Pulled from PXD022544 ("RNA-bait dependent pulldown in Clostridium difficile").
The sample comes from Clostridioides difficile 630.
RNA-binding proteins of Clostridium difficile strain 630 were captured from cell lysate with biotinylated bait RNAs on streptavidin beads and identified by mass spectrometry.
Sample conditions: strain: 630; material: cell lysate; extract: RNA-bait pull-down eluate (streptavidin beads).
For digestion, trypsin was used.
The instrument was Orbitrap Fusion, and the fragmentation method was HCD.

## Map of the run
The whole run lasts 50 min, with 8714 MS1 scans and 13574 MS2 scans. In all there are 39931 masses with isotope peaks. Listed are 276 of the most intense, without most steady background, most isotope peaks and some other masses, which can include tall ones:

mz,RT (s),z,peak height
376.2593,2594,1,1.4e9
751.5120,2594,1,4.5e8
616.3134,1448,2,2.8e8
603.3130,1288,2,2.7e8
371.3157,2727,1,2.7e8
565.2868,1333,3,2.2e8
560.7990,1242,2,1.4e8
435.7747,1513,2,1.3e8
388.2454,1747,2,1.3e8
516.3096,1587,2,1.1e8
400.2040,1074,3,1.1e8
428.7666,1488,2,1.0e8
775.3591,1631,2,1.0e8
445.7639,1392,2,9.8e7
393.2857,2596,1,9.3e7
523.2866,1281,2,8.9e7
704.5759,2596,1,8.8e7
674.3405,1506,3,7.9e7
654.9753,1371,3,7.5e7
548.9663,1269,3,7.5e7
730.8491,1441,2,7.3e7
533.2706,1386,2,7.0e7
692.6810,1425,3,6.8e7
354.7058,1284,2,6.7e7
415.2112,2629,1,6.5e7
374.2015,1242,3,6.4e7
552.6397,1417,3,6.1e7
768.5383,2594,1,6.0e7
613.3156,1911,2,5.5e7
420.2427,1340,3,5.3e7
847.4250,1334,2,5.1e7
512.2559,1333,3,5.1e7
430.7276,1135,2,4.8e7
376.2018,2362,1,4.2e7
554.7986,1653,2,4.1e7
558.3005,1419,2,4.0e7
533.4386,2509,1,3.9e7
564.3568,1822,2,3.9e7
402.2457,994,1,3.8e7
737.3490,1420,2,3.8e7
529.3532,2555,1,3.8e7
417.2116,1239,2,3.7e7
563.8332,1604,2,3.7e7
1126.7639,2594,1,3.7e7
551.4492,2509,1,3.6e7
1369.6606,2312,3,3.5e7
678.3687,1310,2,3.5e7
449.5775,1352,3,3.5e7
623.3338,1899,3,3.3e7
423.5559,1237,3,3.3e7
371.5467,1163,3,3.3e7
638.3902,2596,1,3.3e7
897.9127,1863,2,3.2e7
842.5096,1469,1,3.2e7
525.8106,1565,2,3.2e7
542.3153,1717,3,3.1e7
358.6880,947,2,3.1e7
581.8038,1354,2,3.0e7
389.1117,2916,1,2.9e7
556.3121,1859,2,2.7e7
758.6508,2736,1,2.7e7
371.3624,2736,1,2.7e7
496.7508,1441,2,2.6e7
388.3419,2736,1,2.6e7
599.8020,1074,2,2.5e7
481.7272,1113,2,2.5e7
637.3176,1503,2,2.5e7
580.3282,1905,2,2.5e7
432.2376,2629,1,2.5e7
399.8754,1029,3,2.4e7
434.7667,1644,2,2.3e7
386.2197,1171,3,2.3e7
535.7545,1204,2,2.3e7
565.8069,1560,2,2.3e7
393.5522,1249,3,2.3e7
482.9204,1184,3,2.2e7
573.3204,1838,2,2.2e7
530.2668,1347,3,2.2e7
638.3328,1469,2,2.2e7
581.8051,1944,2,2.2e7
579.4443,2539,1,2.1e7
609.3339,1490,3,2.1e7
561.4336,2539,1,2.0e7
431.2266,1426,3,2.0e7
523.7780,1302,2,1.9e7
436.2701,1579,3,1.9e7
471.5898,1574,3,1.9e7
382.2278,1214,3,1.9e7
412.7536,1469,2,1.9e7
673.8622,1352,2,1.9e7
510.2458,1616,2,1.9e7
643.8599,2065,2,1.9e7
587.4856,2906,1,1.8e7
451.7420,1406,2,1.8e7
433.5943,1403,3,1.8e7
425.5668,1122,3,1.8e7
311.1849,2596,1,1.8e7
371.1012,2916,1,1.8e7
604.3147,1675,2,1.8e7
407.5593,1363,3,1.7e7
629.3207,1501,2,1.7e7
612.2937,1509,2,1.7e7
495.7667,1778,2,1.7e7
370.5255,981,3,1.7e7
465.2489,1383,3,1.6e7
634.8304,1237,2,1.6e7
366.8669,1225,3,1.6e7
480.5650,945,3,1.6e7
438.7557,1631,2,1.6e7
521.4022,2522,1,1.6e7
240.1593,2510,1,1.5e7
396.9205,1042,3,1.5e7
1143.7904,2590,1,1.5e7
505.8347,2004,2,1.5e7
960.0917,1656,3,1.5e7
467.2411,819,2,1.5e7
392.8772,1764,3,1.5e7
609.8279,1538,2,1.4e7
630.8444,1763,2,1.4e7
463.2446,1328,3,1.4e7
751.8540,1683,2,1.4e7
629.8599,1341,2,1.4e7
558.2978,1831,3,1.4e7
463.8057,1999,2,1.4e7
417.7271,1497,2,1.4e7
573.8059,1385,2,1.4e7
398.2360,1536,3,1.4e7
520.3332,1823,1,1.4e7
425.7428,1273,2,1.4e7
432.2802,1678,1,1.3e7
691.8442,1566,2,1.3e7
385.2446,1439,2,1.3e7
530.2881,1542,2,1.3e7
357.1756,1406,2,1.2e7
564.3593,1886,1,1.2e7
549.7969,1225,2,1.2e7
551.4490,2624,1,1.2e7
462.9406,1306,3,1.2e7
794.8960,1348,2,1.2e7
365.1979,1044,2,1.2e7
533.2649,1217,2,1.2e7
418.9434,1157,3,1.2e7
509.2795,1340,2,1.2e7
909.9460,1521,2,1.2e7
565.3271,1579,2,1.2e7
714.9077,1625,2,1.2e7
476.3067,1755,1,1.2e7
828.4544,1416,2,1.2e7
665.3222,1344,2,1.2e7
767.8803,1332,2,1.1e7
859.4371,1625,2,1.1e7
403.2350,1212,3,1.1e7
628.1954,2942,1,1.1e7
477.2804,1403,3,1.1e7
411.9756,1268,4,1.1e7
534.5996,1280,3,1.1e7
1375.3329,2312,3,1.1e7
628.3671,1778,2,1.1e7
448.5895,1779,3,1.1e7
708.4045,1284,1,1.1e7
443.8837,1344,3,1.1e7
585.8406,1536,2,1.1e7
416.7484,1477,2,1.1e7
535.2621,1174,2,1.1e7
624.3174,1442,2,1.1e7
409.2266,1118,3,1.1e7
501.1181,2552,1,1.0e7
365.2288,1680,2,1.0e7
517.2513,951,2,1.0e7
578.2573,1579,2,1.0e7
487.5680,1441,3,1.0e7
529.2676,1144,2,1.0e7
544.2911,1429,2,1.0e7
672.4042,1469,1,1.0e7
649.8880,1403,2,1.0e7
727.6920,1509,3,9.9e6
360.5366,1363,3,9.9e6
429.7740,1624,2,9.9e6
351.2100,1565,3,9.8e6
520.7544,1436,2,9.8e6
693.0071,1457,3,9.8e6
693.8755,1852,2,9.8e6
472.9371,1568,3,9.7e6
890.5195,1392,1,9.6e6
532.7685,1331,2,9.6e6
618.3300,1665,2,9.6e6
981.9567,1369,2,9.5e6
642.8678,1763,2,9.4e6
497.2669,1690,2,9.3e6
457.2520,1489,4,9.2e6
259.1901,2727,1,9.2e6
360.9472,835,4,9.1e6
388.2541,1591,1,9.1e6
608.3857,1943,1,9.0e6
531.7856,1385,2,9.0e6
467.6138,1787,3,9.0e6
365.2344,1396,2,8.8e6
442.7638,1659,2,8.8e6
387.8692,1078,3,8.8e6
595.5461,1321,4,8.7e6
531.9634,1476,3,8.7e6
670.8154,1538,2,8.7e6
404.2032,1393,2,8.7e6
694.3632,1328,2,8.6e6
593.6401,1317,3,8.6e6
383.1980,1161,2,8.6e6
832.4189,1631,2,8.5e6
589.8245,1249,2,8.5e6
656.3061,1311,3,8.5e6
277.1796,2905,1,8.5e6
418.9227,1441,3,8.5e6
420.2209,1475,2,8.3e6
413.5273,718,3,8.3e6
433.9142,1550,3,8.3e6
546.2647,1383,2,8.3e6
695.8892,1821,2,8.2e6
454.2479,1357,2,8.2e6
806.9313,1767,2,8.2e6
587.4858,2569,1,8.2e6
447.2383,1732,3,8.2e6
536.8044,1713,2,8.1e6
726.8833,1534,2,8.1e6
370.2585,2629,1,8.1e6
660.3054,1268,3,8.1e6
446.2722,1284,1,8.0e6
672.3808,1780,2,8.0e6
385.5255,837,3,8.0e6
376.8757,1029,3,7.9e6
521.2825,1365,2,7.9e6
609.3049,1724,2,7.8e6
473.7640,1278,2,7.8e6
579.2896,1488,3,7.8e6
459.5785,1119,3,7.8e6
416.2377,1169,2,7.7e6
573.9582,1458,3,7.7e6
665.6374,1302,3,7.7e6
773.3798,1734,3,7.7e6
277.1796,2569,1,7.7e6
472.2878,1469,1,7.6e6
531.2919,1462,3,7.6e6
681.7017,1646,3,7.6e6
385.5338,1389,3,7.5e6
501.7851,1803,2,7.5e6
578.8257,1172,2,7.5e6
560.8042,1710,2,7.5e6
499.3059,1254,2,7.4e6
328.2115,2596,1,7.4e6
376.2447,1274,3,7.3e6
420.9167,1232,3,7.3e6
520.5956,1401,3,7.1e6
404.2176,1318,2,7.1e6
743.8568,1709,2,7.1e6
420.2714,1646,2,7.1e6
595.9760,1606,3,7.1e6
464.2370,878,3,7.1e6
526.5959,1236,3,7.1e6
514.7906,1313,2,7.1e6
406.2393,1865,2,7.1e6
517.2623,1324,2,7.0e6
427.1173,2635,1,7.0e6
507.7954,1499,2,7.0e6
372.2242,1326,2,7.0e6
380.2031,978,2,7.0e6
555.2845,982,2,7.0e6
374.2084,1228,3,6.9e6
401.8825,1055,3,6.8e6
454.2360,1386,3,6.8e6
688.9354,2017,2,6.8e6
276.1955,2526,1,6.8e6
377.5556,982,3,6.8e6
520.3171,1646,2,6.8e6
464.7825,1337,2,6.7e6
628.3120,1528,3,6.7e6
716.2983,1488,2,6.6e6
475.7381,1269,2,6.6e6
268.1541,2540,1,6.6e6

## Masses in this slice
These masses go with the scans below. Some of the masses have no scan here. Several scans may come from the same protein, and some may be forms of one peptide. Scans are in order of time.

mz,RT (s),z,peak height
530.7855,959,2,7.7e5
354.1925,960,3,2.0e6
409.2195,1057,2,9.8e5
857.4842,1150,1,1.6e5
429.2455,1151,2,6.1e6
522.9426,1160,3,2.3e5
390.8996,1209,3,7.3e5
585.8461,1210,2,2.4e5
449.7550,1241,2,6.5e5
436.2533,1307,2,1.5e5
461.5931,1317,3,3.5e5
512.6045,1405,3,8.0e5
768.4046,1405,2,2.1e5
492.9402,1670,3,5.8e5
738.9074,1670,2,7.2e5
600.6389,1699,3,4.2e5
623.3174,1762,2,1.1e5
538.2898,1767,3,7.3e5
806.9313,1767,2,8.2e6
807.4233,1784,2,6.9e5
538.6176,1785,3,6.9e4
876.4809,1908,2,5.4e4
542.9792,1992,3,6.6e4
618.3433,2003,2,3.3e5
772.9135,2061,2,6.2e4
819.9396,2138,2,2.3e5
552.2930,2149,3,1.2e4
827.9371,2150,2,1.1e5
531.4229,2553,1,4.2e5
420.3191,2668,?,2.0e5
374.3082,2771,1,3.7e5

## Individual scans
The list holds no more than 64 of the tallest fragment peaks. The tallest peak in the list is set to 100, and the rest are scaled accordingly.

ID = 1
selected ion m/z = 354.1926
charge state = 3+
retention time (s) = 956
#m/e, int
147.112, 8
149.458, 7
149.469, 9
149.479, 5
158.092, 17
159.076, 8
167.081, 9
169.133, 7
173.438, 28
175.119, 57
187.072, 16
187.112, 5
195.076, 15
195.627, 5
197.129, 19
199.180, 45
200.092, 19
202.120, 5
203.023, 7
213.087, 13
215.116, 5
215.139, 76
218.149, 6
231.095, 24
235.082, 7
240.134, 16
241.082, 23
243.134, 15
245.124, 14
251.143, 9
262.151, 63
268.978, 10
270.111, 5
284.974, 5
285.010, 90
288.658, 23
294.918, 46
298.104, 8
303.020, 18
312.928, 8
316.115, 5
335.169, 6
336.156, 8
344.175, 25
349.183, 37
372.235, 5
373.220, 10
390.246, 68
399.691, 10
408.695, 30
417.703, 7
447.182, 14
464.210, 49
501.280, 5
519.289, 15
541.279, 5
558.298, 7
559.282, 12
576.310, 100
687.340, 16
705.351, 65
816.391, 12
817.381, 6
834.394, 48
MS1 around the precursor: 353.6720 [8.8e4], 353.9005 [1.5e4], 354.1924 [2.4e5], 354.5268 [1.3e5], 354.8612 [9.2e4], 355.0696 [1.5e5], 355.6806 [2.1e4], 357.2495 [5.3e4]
Possible identities: {"LIEEGEKSR": 0.99}
Peak annotations: 576.310 is y5 | 215.139 is IE-CO internal | 390.246 is y3 | 705.351 is y6 | 262.151 is y2 | 175.119 is y1 | 834.394 is y7 | 199.180 is a2 | 408.695 is y7-H2O²⁺ | 344.175 is y6-H2O²⁺ | 288.658 is y5²⁺ | 158.092 is y1-NH3 | 687.340 is y6-H2O | 187.072 is EG internal | 243.134 is IE internal | 519.289 is y4 | 245.124 is y2-NH3 | 816.391 is y7-H2O | 559.282 is y5-NH3 | 373.220 is y3-NH3 | 251.143 is y4-H2O²⁺ | 298.104 is EEG-H2O internal | 159.076 is EG-CO internal | 558.298 is y5-H2O | 417.703 is y7²⁺ | 195.627 is y3²⁺ | 501.280 is y4-H2O | 187.112 is y3-NH3²⁺ | 316.115 is EEG internal | 372.235 is y3-H2O

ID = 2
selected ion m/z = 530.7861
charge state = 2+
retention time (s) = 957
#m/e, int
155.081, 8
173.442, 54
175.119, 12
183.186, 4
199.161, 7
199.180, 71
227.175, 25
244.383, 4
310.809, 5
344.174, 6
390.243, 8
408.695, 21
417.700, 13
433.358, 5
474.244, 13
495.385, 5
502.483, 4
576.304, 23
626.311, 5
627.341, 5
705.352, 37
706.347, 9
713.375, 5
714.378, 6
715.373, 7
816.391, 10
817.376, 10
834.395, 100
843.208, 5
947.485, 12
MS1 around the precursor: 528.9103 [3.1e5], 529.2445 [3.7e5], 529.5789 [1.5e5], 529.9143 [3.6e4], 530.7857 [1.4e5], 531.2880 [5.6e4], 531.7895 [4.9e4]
The same neutral mass as scan 1, at another charge and at about the same time. Shared peaks include scan 1's y1, y3, y5, y6, y7 and y7²⁺.
Possible identities: {"LIEEGEKSR": 0.99}
Peak annotations: 834.395 is y7 | 199.180 is a2 | 705.352 is y6 | 227.175 is b2 | 576.304 is y5 | 408.695 is y7-H2O²⁺ | 474.244 is y8²⁺ | 417.700 is y7²⁺ | 175.119 is y1 | 947.485 is y8 | 817.376 is y7-NH3 | 816.391 is y7-H2O | 390.243 is y3 | 344.174 is y6-H2O²⁺

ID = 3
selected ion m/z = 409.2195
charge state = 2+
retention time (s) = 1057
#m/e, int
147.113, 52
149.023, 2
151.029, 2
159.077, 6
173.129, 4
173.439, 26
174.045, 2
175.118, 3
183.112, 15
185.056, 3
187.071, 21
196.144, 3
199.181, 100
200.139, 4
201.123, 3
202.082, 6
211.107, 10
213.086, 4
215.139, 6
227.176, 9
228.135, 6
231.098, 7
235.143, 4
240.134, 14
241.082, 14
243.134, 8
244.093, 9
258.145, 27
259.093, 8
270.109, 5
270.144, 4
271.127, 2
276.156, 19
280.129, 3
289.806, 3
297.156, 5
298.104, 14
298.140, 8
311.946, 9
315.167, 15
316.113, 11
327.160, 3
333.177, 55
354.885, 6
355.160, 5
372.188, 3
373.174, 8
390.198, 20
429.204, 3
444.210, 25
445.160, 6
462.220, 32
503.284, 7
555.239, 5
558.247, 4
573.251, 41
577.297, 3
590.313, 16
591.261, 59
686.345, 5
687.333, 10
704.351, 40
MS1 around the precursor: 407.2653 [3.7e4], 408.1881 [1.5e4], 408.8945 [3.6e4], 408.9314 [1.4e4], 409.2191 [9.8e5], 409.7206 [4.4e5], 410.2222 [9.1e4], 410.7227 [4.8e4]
Relative to scan 1, this peptide measures about 243.13 Da lighter. Shifted by that mass: scan 1's y3 to 147.113 (y1 here), y4 to 276.156 (y2 here), y5 to 333.177 (y3 here), y6 to 462.220 (y4 here), y7 to 591.261 (y5 here).
Possible identities: {"LIEEGEK": 0.99}
Peak annotations: 199.181 is a2 | 591.261 is y5 | 333.177 is y3 | 147.113 is y1 | 573.251 is y5-H2O | 704.351 is y6 | 462.220 is y4 | 258.145 is y2-H2O | 444.210 is y4-H2O | 187.071 is EG internal | 276.156 is y2 | 315.167 is y3-H2O | 241.082 is EE-H2O internal | 298.104 is EEG-H2O internal | 316.113 is EEG internal | 227.176 is b2 | 243.134 is IE internal | 259.093 is EE internal | 231.098 is EE-CO internal | 159.077 is EG-CO internal | 215.139 is IE-CO internal | 445.160 is EEGE internal

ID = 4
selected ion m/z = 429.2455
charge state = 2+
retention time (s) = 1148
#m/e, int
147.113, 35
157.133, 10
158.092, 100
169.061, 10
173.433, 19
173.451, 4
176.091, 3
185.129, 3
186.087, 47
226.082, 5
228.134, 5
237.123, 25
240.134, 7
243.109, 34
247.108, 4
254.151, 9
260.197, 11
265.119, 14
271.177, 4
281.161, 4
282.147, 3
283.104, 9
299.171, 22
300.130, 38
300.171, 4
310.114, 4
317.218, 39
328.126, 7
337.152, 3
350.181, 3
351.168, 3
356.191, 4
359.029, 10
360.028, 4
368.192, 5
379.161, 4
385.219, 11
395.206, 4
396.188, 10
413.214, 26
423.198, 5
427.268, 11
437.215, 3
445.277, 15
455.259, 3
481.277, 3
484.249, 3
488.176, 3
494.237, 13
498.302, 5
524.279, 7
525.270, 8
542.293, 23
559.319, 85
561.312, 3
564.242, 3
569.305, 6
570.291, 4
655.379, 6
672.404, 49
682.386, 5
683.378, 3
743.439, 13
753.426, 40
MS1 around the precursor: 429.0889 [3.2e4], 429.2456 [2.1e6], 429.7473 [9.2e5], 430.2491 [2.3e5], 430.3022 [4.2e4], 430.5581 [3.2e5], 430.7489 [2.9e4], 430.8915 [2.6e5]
Possible identities: {"NAINQGIK": 0.99}
Peak annotations: 158.092 is a2 | 559.319 is y5 | 672.404 is y6 | 186.087 is b2 | 317.218 is y3 | 300.130 is NQG internal | 147.113 is y1 | 243.109 is NQ internal | 413.214 is b4 | 542.293 is y5-NH3 | 299.171 is b3 | 445.277 is y4 | 743.439 is y7 | 260.197 is y2 | 427.268 is y4-H2O | 385.219 is a4 | 157.133 is AI-CO internal | 169.061 is b2-NH3 | 396.188 is b4-NH3 | 655.379 is y6-NH3 | 228.134 is IN internal | 356.191 is INQ internal | 281.161 is b3-H2O | 395.206 is b4-H2O | 271.177 is a3 | 185.129 is AI internal | 282.147 is b3-NH3

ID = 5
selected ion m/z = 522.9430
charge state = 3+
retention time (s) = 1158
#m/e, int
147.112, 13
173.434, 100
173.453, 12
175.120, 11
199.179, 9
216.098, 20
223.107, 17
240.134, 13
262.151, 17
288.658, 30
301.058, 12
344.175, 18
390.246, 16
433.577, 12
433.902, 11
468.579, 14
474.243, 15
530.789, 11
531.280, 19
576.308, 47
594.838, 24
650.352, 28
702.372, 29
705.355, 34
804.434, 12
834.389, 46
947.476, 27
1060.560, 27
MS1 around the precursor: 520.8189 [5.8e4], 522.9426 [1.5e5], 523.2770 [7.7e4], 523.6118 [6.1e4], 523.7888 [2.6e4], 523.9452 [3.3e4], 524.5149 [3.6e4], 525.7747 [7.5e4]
Against scan 2, the neutral mass is about 506.25 Da heavier. The peaks in common include scan 2's y1, y3, y5, y6, y7, y8 and y8²⁺.
Possible identities: {"YSQKLIEEGEKSR": 0.99}
Peak annotations: 576.308 is y5 | 834.389 is y7 | 705.355 is y6 | 288.658 is y5²⁺ | 702.372 is y12²⁺ | 650.352 is y11-NH3²⁺ | 947.476 is y8 | 1060.560 is y9 | 594.838 is y10²⁺ | 216.098 is SQ internal | 344.175 is y6-H2O²⁺ | 223.107 is a2 | 262.151 is y2 | 390.246 is y3 | 474.243 is y8²⁺ | 175.120 is y1 | 530.789 is y9²⁺

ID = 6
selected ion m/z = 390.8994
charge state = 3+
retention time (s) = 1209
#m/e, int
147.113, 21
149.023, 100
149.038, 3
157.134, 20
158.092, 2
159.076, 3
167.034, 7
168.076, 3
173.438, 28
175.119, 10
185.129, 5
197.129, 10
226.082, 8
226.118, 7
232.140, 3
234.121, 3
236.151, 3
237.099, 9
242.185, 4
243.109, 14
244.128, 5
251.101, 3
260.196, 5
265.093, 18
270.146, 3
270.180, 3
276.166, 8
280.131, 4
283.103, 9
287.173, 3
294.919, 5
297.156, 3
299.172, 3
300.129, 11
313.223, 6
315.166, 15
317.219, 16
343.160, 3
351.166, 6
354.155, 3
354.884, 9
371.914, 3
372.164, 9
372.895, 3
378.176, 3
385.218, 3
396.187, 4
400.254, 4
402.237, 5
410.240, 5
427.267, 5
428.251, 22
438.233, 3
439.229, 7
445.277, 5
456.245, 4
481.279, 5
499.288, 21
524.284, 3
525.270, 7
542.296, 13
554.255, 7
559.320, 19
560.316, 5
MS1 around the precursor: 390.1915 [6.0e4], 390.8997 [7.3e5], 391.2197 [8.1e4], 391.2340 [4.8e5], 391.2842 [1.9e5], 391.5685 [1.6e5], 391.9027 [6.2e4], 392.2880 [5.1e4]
Relative to scan 4, this peptide measures about 313.20 Da heavier. The peaks in common include that scan's y1, y2, y3, y4 and y5. Shifted by that mass: scan 4's b2 to 499.288 (b5 here).
Possible identities: {"AIKN[+0.9840]AINQGIK": 0.98}
Peak annotations: 428.251 is b4 | 147.113 is y1 | 499.288 is b5 | 157.134 is a2 | 559.320 is y5 | 317.219 is y3 | 315.166 is KN[+0.9840]A internal | 542.296 is y5-NH3 | 300.129 is NQG internal | 313.223 is b3 | 260.196 is y2 | 481.279 is b5-H2O | 445.277 is y4 | 427.267 is y4-H2O | 410.240 is b4-H2O | 185.129 is b2 | 400.254 is a4 | 242.185 is y2-H2O | 299.172 is AIN internal

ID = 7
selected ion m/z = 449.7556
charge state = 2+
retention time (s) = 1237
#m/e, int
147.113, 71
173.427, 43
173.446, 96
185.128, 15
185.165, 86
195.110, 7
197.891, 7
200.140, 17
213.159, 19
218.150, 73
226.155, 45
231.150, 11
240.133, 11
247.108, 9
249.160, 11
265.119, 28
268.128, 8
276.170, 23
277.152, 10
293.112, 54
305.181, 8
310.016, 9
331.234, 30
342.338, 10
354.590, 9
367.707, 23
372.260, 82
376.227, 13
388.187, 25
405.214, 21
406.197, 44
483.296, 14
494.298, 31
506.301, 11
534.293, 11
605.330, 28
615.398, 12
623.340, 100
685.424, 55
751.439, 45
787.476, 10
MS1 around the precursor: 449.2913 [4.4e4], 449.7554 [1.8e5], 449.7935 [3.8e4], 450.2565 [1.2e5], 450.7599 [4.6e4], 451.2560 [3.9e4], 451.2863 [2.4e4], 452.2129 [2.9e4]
Possible identities: {"FKEYLAK": 0.99}
Peak annotations: 623.340 is y5 | 218.150 is y2 | 147.113 is y1 | 751.439 is y6 | 406.197 is EYL internal | 494.298 is y4 | 331.234 is y3 | 605.330 is y5-H2O | 388.187 is b3-NH3 | 367.707 is y6-NH3²⁺ | 276.170 is b2 | 405.214 is b3 | 200.140 is y2-H2O | 534.293 is KEYL internal

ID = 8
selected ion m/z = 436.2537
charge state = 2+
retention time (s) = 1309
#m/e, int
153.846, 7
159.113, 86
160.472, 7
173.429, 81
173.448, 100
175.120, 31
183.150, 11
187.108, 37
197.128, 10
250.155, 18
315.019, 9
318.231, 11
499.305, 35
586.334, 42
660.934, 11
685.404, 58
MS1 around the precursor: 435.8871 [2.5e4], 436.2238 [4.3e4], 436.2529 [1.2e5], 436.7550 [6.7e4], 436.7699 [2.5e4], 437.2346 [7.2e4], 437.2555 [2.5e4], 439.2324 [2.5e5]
Possible identities: {"SVVSPINR": 0.99}
Peak annotations: 159.113 is a2 | 685.404 is y6 | 586.334 is y5 | 187.108 is b2 | 499.305 is y4 | 175.120 is y1 | 250.155 is y4²⁺

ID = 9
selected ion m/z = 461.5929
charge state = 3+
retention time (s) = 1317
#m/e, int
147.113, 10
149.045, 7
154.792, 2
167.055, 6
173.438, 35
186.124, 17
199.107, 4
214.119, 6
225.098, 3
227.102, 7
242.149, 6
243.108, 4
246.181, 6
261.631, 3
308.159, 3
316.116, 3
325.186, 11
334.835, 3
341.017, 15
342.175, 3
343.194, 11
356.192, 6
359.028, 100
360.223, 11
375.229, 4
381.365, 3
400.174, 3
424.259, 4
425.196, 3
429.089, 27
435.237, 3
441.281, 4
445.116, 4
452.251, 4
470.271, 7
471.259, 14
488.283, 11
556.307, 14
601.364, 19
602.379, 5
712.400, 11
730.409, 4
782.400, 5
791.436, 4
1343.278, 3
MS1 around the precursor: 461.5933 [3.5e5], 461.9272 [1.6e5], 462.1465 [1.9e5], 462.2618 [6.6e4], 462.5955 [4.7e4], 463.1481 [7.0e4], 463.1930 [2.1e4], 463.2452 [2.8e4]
Possible identities: {"NRHNFILLNNK": 0.65, "something else": 0.35}
Peak annotations: 601.364 is y5 | 471.259 is y4-NH3 | 488.283 is y4 | 147.113 is y1 | 470.271 is y4-H2O | 782.400 is b6 | 261.631 is b4²⁺

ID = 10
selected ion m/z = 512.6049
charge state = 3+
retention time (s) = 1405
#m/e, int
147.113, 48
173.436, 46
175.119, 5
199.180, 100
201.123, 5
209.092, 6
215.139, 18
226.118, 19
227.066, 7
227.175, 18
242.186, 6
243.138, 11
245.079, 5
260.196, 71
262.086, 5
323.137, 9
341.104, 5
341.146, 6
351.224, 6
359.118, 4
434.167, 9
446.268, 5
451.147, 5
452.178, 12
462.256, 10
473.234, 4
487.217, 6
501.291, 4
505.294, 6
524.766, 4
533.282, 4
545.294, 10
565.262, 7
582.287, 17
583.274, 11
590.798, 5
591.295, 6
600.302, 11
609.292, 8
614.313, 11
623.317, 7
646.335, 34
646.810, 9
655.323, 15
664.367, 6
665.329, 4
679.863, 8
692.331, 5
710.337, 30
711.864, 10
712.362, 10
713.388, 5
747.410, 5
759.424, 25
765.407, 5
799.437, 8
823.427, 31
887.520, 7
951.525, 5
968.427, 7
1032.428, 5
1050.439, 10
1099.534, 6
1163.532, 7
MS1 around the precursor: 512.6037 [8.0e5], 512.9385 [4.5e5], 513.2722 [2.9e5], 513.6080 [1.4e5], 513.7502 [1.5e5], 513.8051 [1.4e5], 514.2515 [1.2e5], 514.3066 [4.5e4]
Possible identities: {"LLEDNKLTM[+15.9949]SDIK": 0.99}
Peak annotations: 199.180 is a2 | 260.196 is y2 | 147.113 is y1 | 823.427 is y7 | 710.337 is y6 | 759.424 is y7-CH4SO | 227.175 is b2 | 215.139 is LT internal | 582.287 is y10-NH3²⁺ | 655.323 is y11²⁺ | 462.256 is y4 | 712.362 is y12²⁺ isotope | 545.294 is y5-CH4SO | 711.864 is y12²⁺ | 646.810 is y11-NH3²⁺ | 679.863 is y12-CH4SO²⁺ | 609.292 is y5 | 227.066 is ED-H2O internal | 623.317 is y11-CH4SO²⁺ | 887.520 is y8-CH4SO | 487.217 is EDNK internal | 591.295 is y10²⁺ isotope | 242.186 is y2-H2O | 590.798 is y10²⁺ | 245.079 is ED internal | 451.147 is TM[+15.9949]SD internal | 692.331 is y6-H2O | 713.388 is b6 | 951.525 is y8 | 524.766 is y9-NH3²⁺ | 359.118 is EDN internal | 533.282 is y9²⁺

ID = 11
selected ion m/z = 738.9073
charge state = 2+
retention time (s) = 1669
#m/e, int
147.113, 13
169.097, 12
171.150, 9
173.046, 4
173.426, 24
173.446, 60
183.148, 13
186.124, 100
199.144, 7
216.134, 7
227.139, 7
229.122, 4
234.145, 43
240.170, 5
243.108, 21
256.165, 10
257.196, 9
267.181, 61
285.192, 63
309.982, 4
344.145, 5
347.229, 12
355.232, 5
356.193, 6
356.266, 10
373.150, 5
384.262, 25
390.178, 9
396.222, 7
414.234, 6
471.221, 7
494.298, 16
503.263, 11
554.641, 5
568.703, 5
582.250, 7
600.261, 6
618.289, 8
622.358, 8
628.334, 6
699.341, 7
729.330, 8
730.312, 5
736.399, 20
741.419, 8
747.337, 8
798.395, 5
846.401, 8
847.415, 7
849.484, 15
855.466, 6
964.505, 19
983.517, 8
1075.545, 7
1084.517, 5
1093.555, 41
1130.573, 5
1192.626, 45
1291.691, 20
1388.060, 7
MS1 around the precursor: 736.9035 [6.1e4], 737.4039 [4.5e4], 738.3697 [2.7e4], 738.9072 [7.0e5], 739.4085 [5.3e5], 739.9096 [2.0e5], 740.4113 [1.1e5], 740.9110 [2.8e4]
Possible identities: {"GKVVEDINQFISK": 0.99}
Peak annotations: 186.124 is b2 | 285.192 is b3 | 267.181 is b3-H2O | 1192.626 is y10 | 234.145 is y2 | 1093.555 is y9 | 384.262 is b4 | 243.108 is NQ internal | 1291.691 is y11 | 736.399 is y6 | 964.505 is y8 | 494.298 is y4 | 849.484 is y7 | 147.113 is y1 | 347.229 is y3 | 169.097 is b2-NH3 | 503.263 is INQF internal | 356.266 is a4 | 171.150 is VV-CO internal | 390.178 is NQF internal | 257.196 is a3 | 622.358 is y5 | 741.419 is b7 | 983.517 is b9 | 471.221 is DINQ internal | 199.144 is VV internal | 1075.545 is y9-H2O | 216.134 is y2-H2O | 356.193 is INQ internal | 628.334 is b6 | 855.466 is b8 | 344.145 is VED internal

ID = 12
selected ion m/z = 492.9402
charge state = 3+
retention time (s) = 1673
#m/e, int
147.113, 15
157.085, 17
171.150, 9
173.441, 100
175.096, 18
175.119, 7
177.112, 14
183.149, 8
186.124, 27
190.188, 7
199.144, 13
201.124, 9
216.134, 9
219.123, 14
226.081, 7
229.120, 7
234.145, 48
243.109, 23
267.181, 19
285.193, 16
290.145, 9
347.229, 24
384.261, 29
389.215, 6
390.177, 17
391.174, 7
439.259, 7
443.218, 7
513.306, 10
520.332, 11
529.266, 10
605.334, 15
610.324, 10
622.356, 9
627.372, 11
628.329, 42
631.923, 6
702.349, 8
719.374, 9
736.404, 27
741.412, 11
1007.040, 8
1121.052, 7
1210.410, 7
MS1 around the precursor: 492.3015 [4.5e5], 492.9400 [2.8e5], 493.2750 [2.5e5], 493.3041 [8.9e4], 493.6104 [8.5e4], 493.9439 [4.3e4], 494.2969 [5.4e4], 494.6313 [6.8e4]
Same neutral mass as scan 11, at another charge and at about the same time. Shared peaks include that scan's b4, b6, b7, y1, y2, y3, y5 and y6.
Possible identities: {"GKVVEDINQFISK": 0.99}
Peak annotations: 234.145 is y2 | 628.329 is b6 | 384.261 is b4 | 736.404 is y6 | 186.124 is b2 | 347.229 is y3 | 243.109 is NQ internal | 267.181 is b3-H2O | 390.177 is NQF internal | 285.193 is b3 | 605.334 is y5-NH3 | 147.113 is y1 | 199.144 is VV internal | 741.412 is b7 | 513.306 is b5 | 610.324 is b6-H2O | 216.134 is y2-H2O | 719.374 is y6-NH3 | 171.150 is VV-CO internal | 622.356 is y5 | 201.124 is IS internal | 229.120 is VE internal | 389.215 is QFI internal

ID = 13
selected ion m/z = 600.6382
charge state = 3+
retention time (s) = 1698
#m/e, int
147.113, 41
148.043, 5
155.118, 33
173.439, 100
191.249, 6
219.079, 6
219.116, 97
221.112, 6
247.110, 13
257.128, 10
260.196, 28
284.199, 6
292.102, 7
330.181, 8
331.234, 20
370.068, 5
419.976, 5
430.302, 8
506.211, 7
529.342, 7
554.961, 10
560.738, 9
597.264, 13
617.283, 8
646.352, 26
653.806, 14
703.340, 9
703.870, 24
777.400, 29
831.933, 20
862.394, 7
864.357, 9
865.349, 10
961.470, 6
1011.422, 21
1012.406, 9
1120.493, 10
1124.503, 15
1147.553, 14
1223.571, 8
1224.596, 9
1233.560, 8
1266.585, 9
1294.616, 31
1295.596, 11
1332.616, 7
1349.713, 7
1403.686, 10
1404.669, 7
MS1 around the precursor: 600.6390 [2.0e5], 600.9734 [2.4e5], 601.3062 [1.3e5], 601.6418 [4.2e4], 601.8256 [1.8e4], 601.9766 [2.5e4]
Possible identities: {"M[+15.9949]VFDAYRENDLVAIK": 0.99}
Peak annotations: 219.116 is a2 | 147.113 is y1 | 777.400 is y13²⁺ | 260.196 is y2 | 646.352 is y11²⁺ | 703.870 is y12²⁺ | 1011.422 is b8-NH3 | 331.234 is y3 | 247.110 is b2 | 330.181 is b3-CH4SO | 430.302 is y4 | 506.211 is b8-NH3²⁺ | 284.199 is LVA internal

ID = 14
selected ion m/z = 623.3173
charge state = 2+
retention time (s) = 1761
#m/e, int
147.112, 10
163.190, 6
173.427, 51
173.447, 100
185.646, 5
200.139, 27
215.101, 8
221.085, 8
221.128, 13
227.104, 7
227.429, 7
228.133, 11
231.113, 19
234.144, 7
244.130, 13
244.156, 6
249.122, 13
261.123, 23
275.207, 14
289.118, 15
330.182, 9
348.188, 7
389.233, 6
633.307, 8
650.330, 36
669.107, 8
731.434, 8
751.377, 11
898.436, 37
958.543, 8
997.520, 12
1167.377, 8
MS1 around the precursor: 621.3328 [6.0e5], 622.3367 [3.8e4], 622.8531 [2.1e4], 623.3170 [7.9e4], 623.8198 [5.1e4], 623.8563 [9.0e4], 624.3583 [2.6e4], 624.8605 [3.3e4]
Possible identities: {"FTVFTPTYNR": 0.90}
Peak annotations: 898.436 is y7 | 650.330 is y5 | 231.113 is b2-H2O | 221.128 is a2 | 249.122 is b2 | 997.520 is y8 | 751.377 is y6 | 330.182 is b3-H2O | 633.307 is y5-NH3 | 348.188 is b3

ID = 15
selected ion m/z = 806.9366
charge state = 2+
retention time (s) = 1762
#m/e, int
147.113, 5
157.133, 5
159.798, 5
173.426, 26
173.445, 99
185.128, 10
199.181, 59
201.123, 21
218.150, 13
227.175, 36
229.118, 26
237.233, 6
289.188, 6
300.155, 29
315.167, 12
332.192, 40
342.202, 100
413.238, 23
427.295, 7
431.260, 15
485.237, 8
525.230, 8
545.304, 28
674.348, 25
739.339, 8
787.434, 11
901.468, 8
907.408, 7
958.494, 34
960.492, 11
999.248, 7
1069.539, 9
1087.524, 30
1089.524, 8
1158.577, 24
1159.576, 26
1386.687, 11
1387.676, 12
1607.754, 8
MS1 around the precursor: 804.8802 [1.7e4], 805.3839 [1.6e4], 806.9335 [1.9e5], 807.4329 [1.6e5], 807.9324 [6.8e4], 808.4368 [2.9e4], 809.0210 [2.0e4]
Possible identities: {"ILDLAEGNLENVNAK": 0.90}
Peak annotations: 342.202 is b3 | 199.181 is a2 | 332.192 is y3 | 227.175 is b2 | 958.494 is y9 | 300.155 is DLA internal | 545.304 is y5 | 229.118 is LD internal | 1159.576 is y11 isotope | 674.348 is y6 | 1158.577 is y11 | 413.238 is LDLA internal | 201.123 is y2-NH3 | 431.260 is y4 | 218.150 is y2 | 315.167 is y3-NH3 | 1386.687 is y13 | 787.434 is y7 | 185.128 is LA internal | 901.468 is y8 | 147.113 is y1 | 157.133 is LA-CO internal

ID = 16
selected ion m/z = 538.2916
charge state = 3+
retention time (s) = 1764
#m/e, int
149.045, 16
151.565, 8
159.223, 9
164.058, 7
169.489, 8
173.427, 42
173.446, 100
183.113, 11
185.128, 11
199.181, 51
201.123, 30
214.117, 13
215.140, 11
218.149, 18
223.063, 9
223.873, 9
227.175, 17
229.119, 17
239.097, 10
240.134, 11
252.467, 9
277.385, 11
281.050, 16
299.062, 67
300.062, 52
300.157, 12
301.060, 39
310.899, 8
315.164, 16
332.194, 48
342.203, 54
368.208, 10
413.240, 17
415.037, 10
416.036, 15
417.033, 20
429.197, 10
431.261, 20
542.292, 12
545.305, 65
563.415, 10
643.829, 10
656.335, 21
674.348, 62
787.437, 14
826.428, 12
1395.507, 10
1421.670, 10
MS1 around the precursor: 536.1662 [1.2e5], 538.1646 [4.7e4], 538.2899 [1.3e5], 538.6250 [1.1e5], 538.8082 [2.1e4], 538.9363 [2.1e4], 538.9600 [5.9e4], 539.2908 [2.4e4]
Same neutral mass as scan 15, in a different charge state and at about the same time. The peaks in common include that scan's b2, b3, y2, y3, y4, y5, y6 and y7.
Possible identities: {"ILDLAEGNLENVNAK": 0.99}
Peak annotations: 545.305 is y5 | 674.348 is y6 | 342.203 is b3 | 199.181 is a2 | 332.194 is y3 | 201.123 is y2-NH3 | 656.335 is y6-H2O | 431.261 is y4 | 218.149 is y2 | 229.119 is LD internal | 227.175 is b2 | 413.240 is LDLA internal | 315.164 is y3-NH3 | 787.437 is y7 | 214.117 is NV internal | 826.428 is b8 | 300.157 is DLA internal | 185.128 is LA internal | 429.197 is DLAE internal

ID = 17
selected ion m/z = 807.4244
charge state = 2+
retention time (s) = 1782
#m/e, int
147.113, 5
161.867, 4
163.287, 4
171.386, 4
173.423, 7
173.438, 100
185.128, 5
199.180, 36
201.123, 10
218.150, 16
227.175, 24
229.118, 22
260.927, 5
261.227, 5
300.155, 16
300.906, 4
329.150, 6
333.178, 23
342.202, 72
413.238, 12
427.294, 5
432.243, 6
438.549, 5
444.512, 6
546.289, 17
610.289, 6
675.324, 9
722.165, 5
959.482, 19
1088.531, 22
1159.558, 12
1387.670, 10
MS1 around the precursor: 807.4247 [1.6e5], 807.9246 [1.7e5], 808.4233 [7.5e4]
Against scan 15, this peptide measures about 0.98 Da heavier. Recurring here: that scan's b2, b3, y1 and y2. Moved by the same mass: that scan's y4 to 432.243, y5 to 546.289, y6 to 675.324, y9 to 959.482, y11 to 1159.558.
Possible identities: {"ILDLAEGNLENVN[+0.9840]AK": 0.99}
Peak annotations: 342.202 is b3 | 199.180 is a2 | 227.175 is b2 | 333.178 is y3 | 1088.531 is y10 | 229.118 is LD internal | 959.482 is y9 | 546.289 is y5 | 218.150 is y2 | 300.155 is DLA internal | 413.238 is LDLA internal | 1159.558 is y11 | 201.123 is y2-NH3 | 1387.670 is y13 | 675.324 is y6 | 432.243 is y4 | 185.128 is LA internal | 147.113 is y1

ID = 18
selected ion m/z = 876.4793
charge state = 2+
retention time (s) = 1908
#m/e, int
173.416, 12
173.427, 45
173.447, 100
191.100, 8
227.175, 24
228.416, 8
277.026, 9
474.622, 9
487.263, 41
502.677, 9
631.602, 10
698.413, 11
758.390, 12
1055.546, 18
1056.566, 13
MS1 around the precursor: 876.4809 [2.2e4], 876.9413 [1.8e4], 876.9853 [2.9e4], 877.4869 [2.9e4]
Possible identities: {"ILILDEPTVGVDPQSR": 0.90}
Peak annotations: 487.263 is y4 | 227.175 is b2 | 1055.546 is y10 | 758.390 is y7

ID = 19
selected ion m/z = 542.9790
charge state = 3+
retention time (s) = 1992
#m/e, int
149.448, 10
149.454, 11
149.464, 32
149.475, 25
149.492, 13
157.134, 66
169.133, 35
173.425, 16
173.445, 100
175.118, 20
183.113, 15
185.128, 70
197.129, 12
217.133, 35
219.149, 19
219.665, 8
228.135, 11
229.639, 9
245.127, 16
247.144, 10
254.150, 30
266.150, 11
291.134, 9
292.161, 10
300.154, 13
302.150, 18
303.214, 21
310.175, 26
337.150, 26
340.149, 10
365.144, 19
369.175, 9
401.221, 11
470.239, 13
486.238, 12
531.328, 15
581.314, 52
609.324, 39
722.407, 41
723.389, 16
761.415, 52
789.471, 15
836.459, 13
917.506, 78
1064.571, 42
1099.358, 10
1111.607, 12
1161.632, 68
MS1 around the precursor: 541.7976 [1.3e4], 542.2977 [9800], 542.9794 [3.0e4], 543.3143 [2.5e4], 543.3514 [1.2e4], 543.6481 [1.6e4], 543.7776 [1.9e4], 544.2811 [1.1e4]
Possible identities: not identified

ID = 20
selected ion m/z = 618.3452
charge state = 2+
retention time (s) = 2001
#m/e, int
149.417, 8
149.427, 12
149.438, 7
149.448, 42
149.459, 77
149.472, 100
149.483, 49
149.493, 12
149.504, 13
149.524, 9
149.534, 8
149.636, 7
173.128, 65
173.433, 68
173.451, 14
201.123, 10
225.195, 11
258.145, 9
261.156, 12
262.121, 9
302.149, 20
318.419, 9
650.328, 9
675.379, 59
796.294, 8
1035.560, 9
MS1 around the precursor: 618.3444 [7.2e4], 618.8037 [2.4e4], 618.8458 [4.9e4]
Possible identities: {"SIGFGVPGFINK": 0.55, "something else": 0.45}
Peak annotations: 173.128 is a2 | 675.379 is y6 | 302.149 is PGF internal | 261.156 is y2 | 201.123 is b2 | 1035.560 is y10 | 258.145 is b3 | 262.121 is GFG internal

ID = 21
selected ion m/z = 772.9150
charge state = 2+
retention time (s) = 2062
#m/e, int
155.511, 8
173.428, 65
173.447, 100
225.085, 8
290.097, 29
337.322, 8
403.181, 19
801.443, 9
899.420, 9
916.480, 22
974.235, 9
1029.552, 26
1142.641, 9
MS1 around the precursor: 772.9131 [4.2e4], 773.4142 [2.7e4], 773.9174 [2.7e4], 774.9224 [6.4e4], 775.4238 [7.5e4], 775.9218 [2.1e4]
Possible identities: {"SSDIILDGIEDLVR": 0.90}
Peak annotations: 290.097 is b3 | 1029.552 is y9 | 403.181 is b4 | 801.443 is y7 | 1142.641 is y10

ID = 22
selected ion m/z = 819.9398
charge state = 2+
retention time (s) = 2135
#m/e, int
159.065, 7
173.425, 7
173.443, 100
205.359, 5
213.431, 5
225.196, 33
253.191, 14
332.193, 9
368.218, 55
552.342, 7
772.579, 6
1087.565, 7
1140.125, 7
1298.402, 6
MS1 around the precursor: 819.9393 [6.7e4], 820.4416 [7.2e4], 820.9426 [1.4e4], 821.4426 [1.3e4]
Possible identities: {"[+26.0157]-ILDLAEGNLENVNAK": 0.40, "something else": 0.60}
Peak annotations: 368.218 is b3 | 225.196 is a2 | 253.191 is b2 | 332.193 is y3 | 552.342 is b5

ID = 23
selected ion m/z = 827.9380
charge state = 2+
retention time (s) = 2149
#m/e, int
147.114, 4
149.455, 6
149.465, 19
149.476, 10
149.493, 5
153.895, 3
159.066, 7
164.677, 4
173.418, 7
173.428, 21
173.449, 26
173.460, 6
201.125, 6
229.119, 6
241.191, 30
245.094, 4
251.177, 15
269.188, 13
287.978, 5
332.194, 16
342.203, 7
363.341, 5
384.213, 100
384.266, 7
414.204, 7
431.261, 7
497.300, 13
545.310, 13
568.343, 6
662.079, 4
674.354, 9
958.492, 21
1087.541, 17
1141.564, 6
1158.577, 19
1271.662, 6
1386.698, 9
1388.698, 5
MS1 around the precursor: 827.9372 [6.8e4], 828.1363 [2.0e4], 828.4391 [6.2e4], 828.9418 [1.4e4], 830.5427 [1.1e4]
Relative to scan 15, the neutral mass is about 42.00 Da heavier. Recurring here: that scan's y1, y3, y4, y5, y6, y9, y11 and y13. Shifted by that mass: that scan's b3 to 384.213.
Possible identities: {"[+42.0106]-ILDLAEGNLENVNAK": 0.85, "something else": 0.15}
Peak annotations: 384.213 is b3 | 241.191 is a2 | 958.492 is y9 | 1158.577 is y11 | 1087.541 is y10 | 332.194 is y3 | 251.177 is b2-H2O | 545.310 is y5 | 497.300 is b4 | 269.188 is b2 | 674.354 is y6 | 1386.698 is y13 | 431.261 is y4 | 414.204 is EGNL internal | 342.203 is LDL internal | 229.119 is LD internal | 1141.564 is y11-NH3 | 1271.662 is y12 | 201.125 is y2-NH3 | 568.343 is b5 | 147.114 is y1

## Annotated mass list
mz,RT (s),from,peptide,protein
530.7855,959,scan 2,LIEEGEKSR,"Glucokinase, ROK family (Q182E6)"
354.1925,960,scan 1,LIEEGEKSR,"Glucokinase, ROK family (Q182E6)"
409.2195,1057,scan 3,LIEEGEK,"Glucokinase, ROK family (Q182E6)"
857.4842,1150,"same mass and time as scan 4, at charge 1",NAINQGIK,plsX
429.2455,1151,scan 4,NAINQGIK,plsX
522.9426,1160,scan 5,YSQKLIEEGEKSR,"Glucokinase, ROK family (Q182E6)"
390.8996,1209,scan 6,AIKN[+0.9840]AINQGIK,plsX
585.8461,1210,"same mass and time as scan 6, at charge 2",AIKN[+0.9840]AINQGIK,plsX
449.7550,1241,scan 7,FKEYLAK,"Glucokinase, ROK family (Q182E6)"
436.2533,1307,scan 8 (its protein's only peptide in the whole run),SVVSPINR,fumA (rests on one peptide)
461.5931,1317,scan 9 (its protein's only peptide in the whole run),NRHNFILLNNK (uncertain),"Beta-lactamase-inhibitor protein II (Q18BP3), if the peptide is right (rests on one peptide)"
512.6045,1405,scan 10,LLEDNKLTM[+15.9949]SDIK,"Glucokinase, ROK family (Q182E6)"
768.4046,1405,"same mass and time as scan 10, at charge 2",LLEDNKLTM[+15.9949]SDIK,"Glucokinase, ROK family (Q182E6)"
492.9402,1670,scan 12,GKVVEDINQFISK,plsX
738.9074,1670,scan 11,GKVVEDINQFISK,plsX
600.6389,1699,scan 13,M[+15.9949]VFDAYRENDLVAIK,"Glucokinase, ROK family (Q182E6)"
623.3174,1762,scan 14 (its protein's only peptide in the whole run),FTVFTPTYNR,"Glycosyl transferase, family 2 (Q183K8) (rests on one peptide)"
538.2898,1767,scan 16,ILDLAEGNLENVNAK,"Glucokinase, ROK family (Q182E6)"
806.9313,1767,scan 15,ILDLAEGNLENVNAK,"Glucokinase, ROK family (Q182E6)"
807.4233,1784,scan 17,ILDLAEGNLENVN[+0.9840]AK,"Glucokinase, ROK family (Q182E6)"
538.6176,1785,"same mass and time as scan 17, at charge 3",ILDLAEGNLENVN[+0.9840]AK,"Glucokinase, ROK family (Q182E6)"
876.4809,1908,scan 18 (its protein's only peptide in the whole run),ILILDEPTVGVDPQSR,"ABC-type transport system, multidrug-family ATP-binding protein (Q18BD2) (rests on one peptide)"
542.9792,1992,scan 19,unassigned,-
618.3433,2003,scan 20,SIGFGVPGFINK (uncertain),"Glucokinase, ROK family (Q182E6), if the peptide is right"
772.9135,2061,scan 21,SSDIILDGIEDLVR,"Glucokinase, ROK family (Q182E6)"
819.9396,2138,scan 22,[+26.0157]-ILDLAEGNLENVNAK (only a guess),"Glucokinase, ROK family (Q182E6), if the peptide is right"
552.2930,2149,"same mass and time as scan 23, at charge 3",[+42.0106]-ILDLAEGNLENVNAK,"Glucokinase, ROK family (Q182E6)"
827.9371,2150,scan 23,[+42.0106]-ILDLAEGNLENVNAK,"Glucokinase, ROK family (Q182E6)"
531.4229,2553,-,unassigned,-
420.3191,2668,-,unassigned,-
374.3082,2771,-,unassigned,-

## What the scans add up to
- Scans 1, 2, 3, 5, 7, 10, 13, 15, 16, 17, 21 and 23: 8 peptides of Glucokinase, ROK family (CD630_24590, Q182E6). These scans cover residues 52-64, 192-234, 239-245 and 268-281 of its 311 residues. Scans 20 and 22 may belong here too.
- Scans 4, 6, 11 and 12: 3 peptides of Phosphate acyltransferase (plsX, Q18B41). These scans cover residues 303-313 and 317-329 of its 340 residues.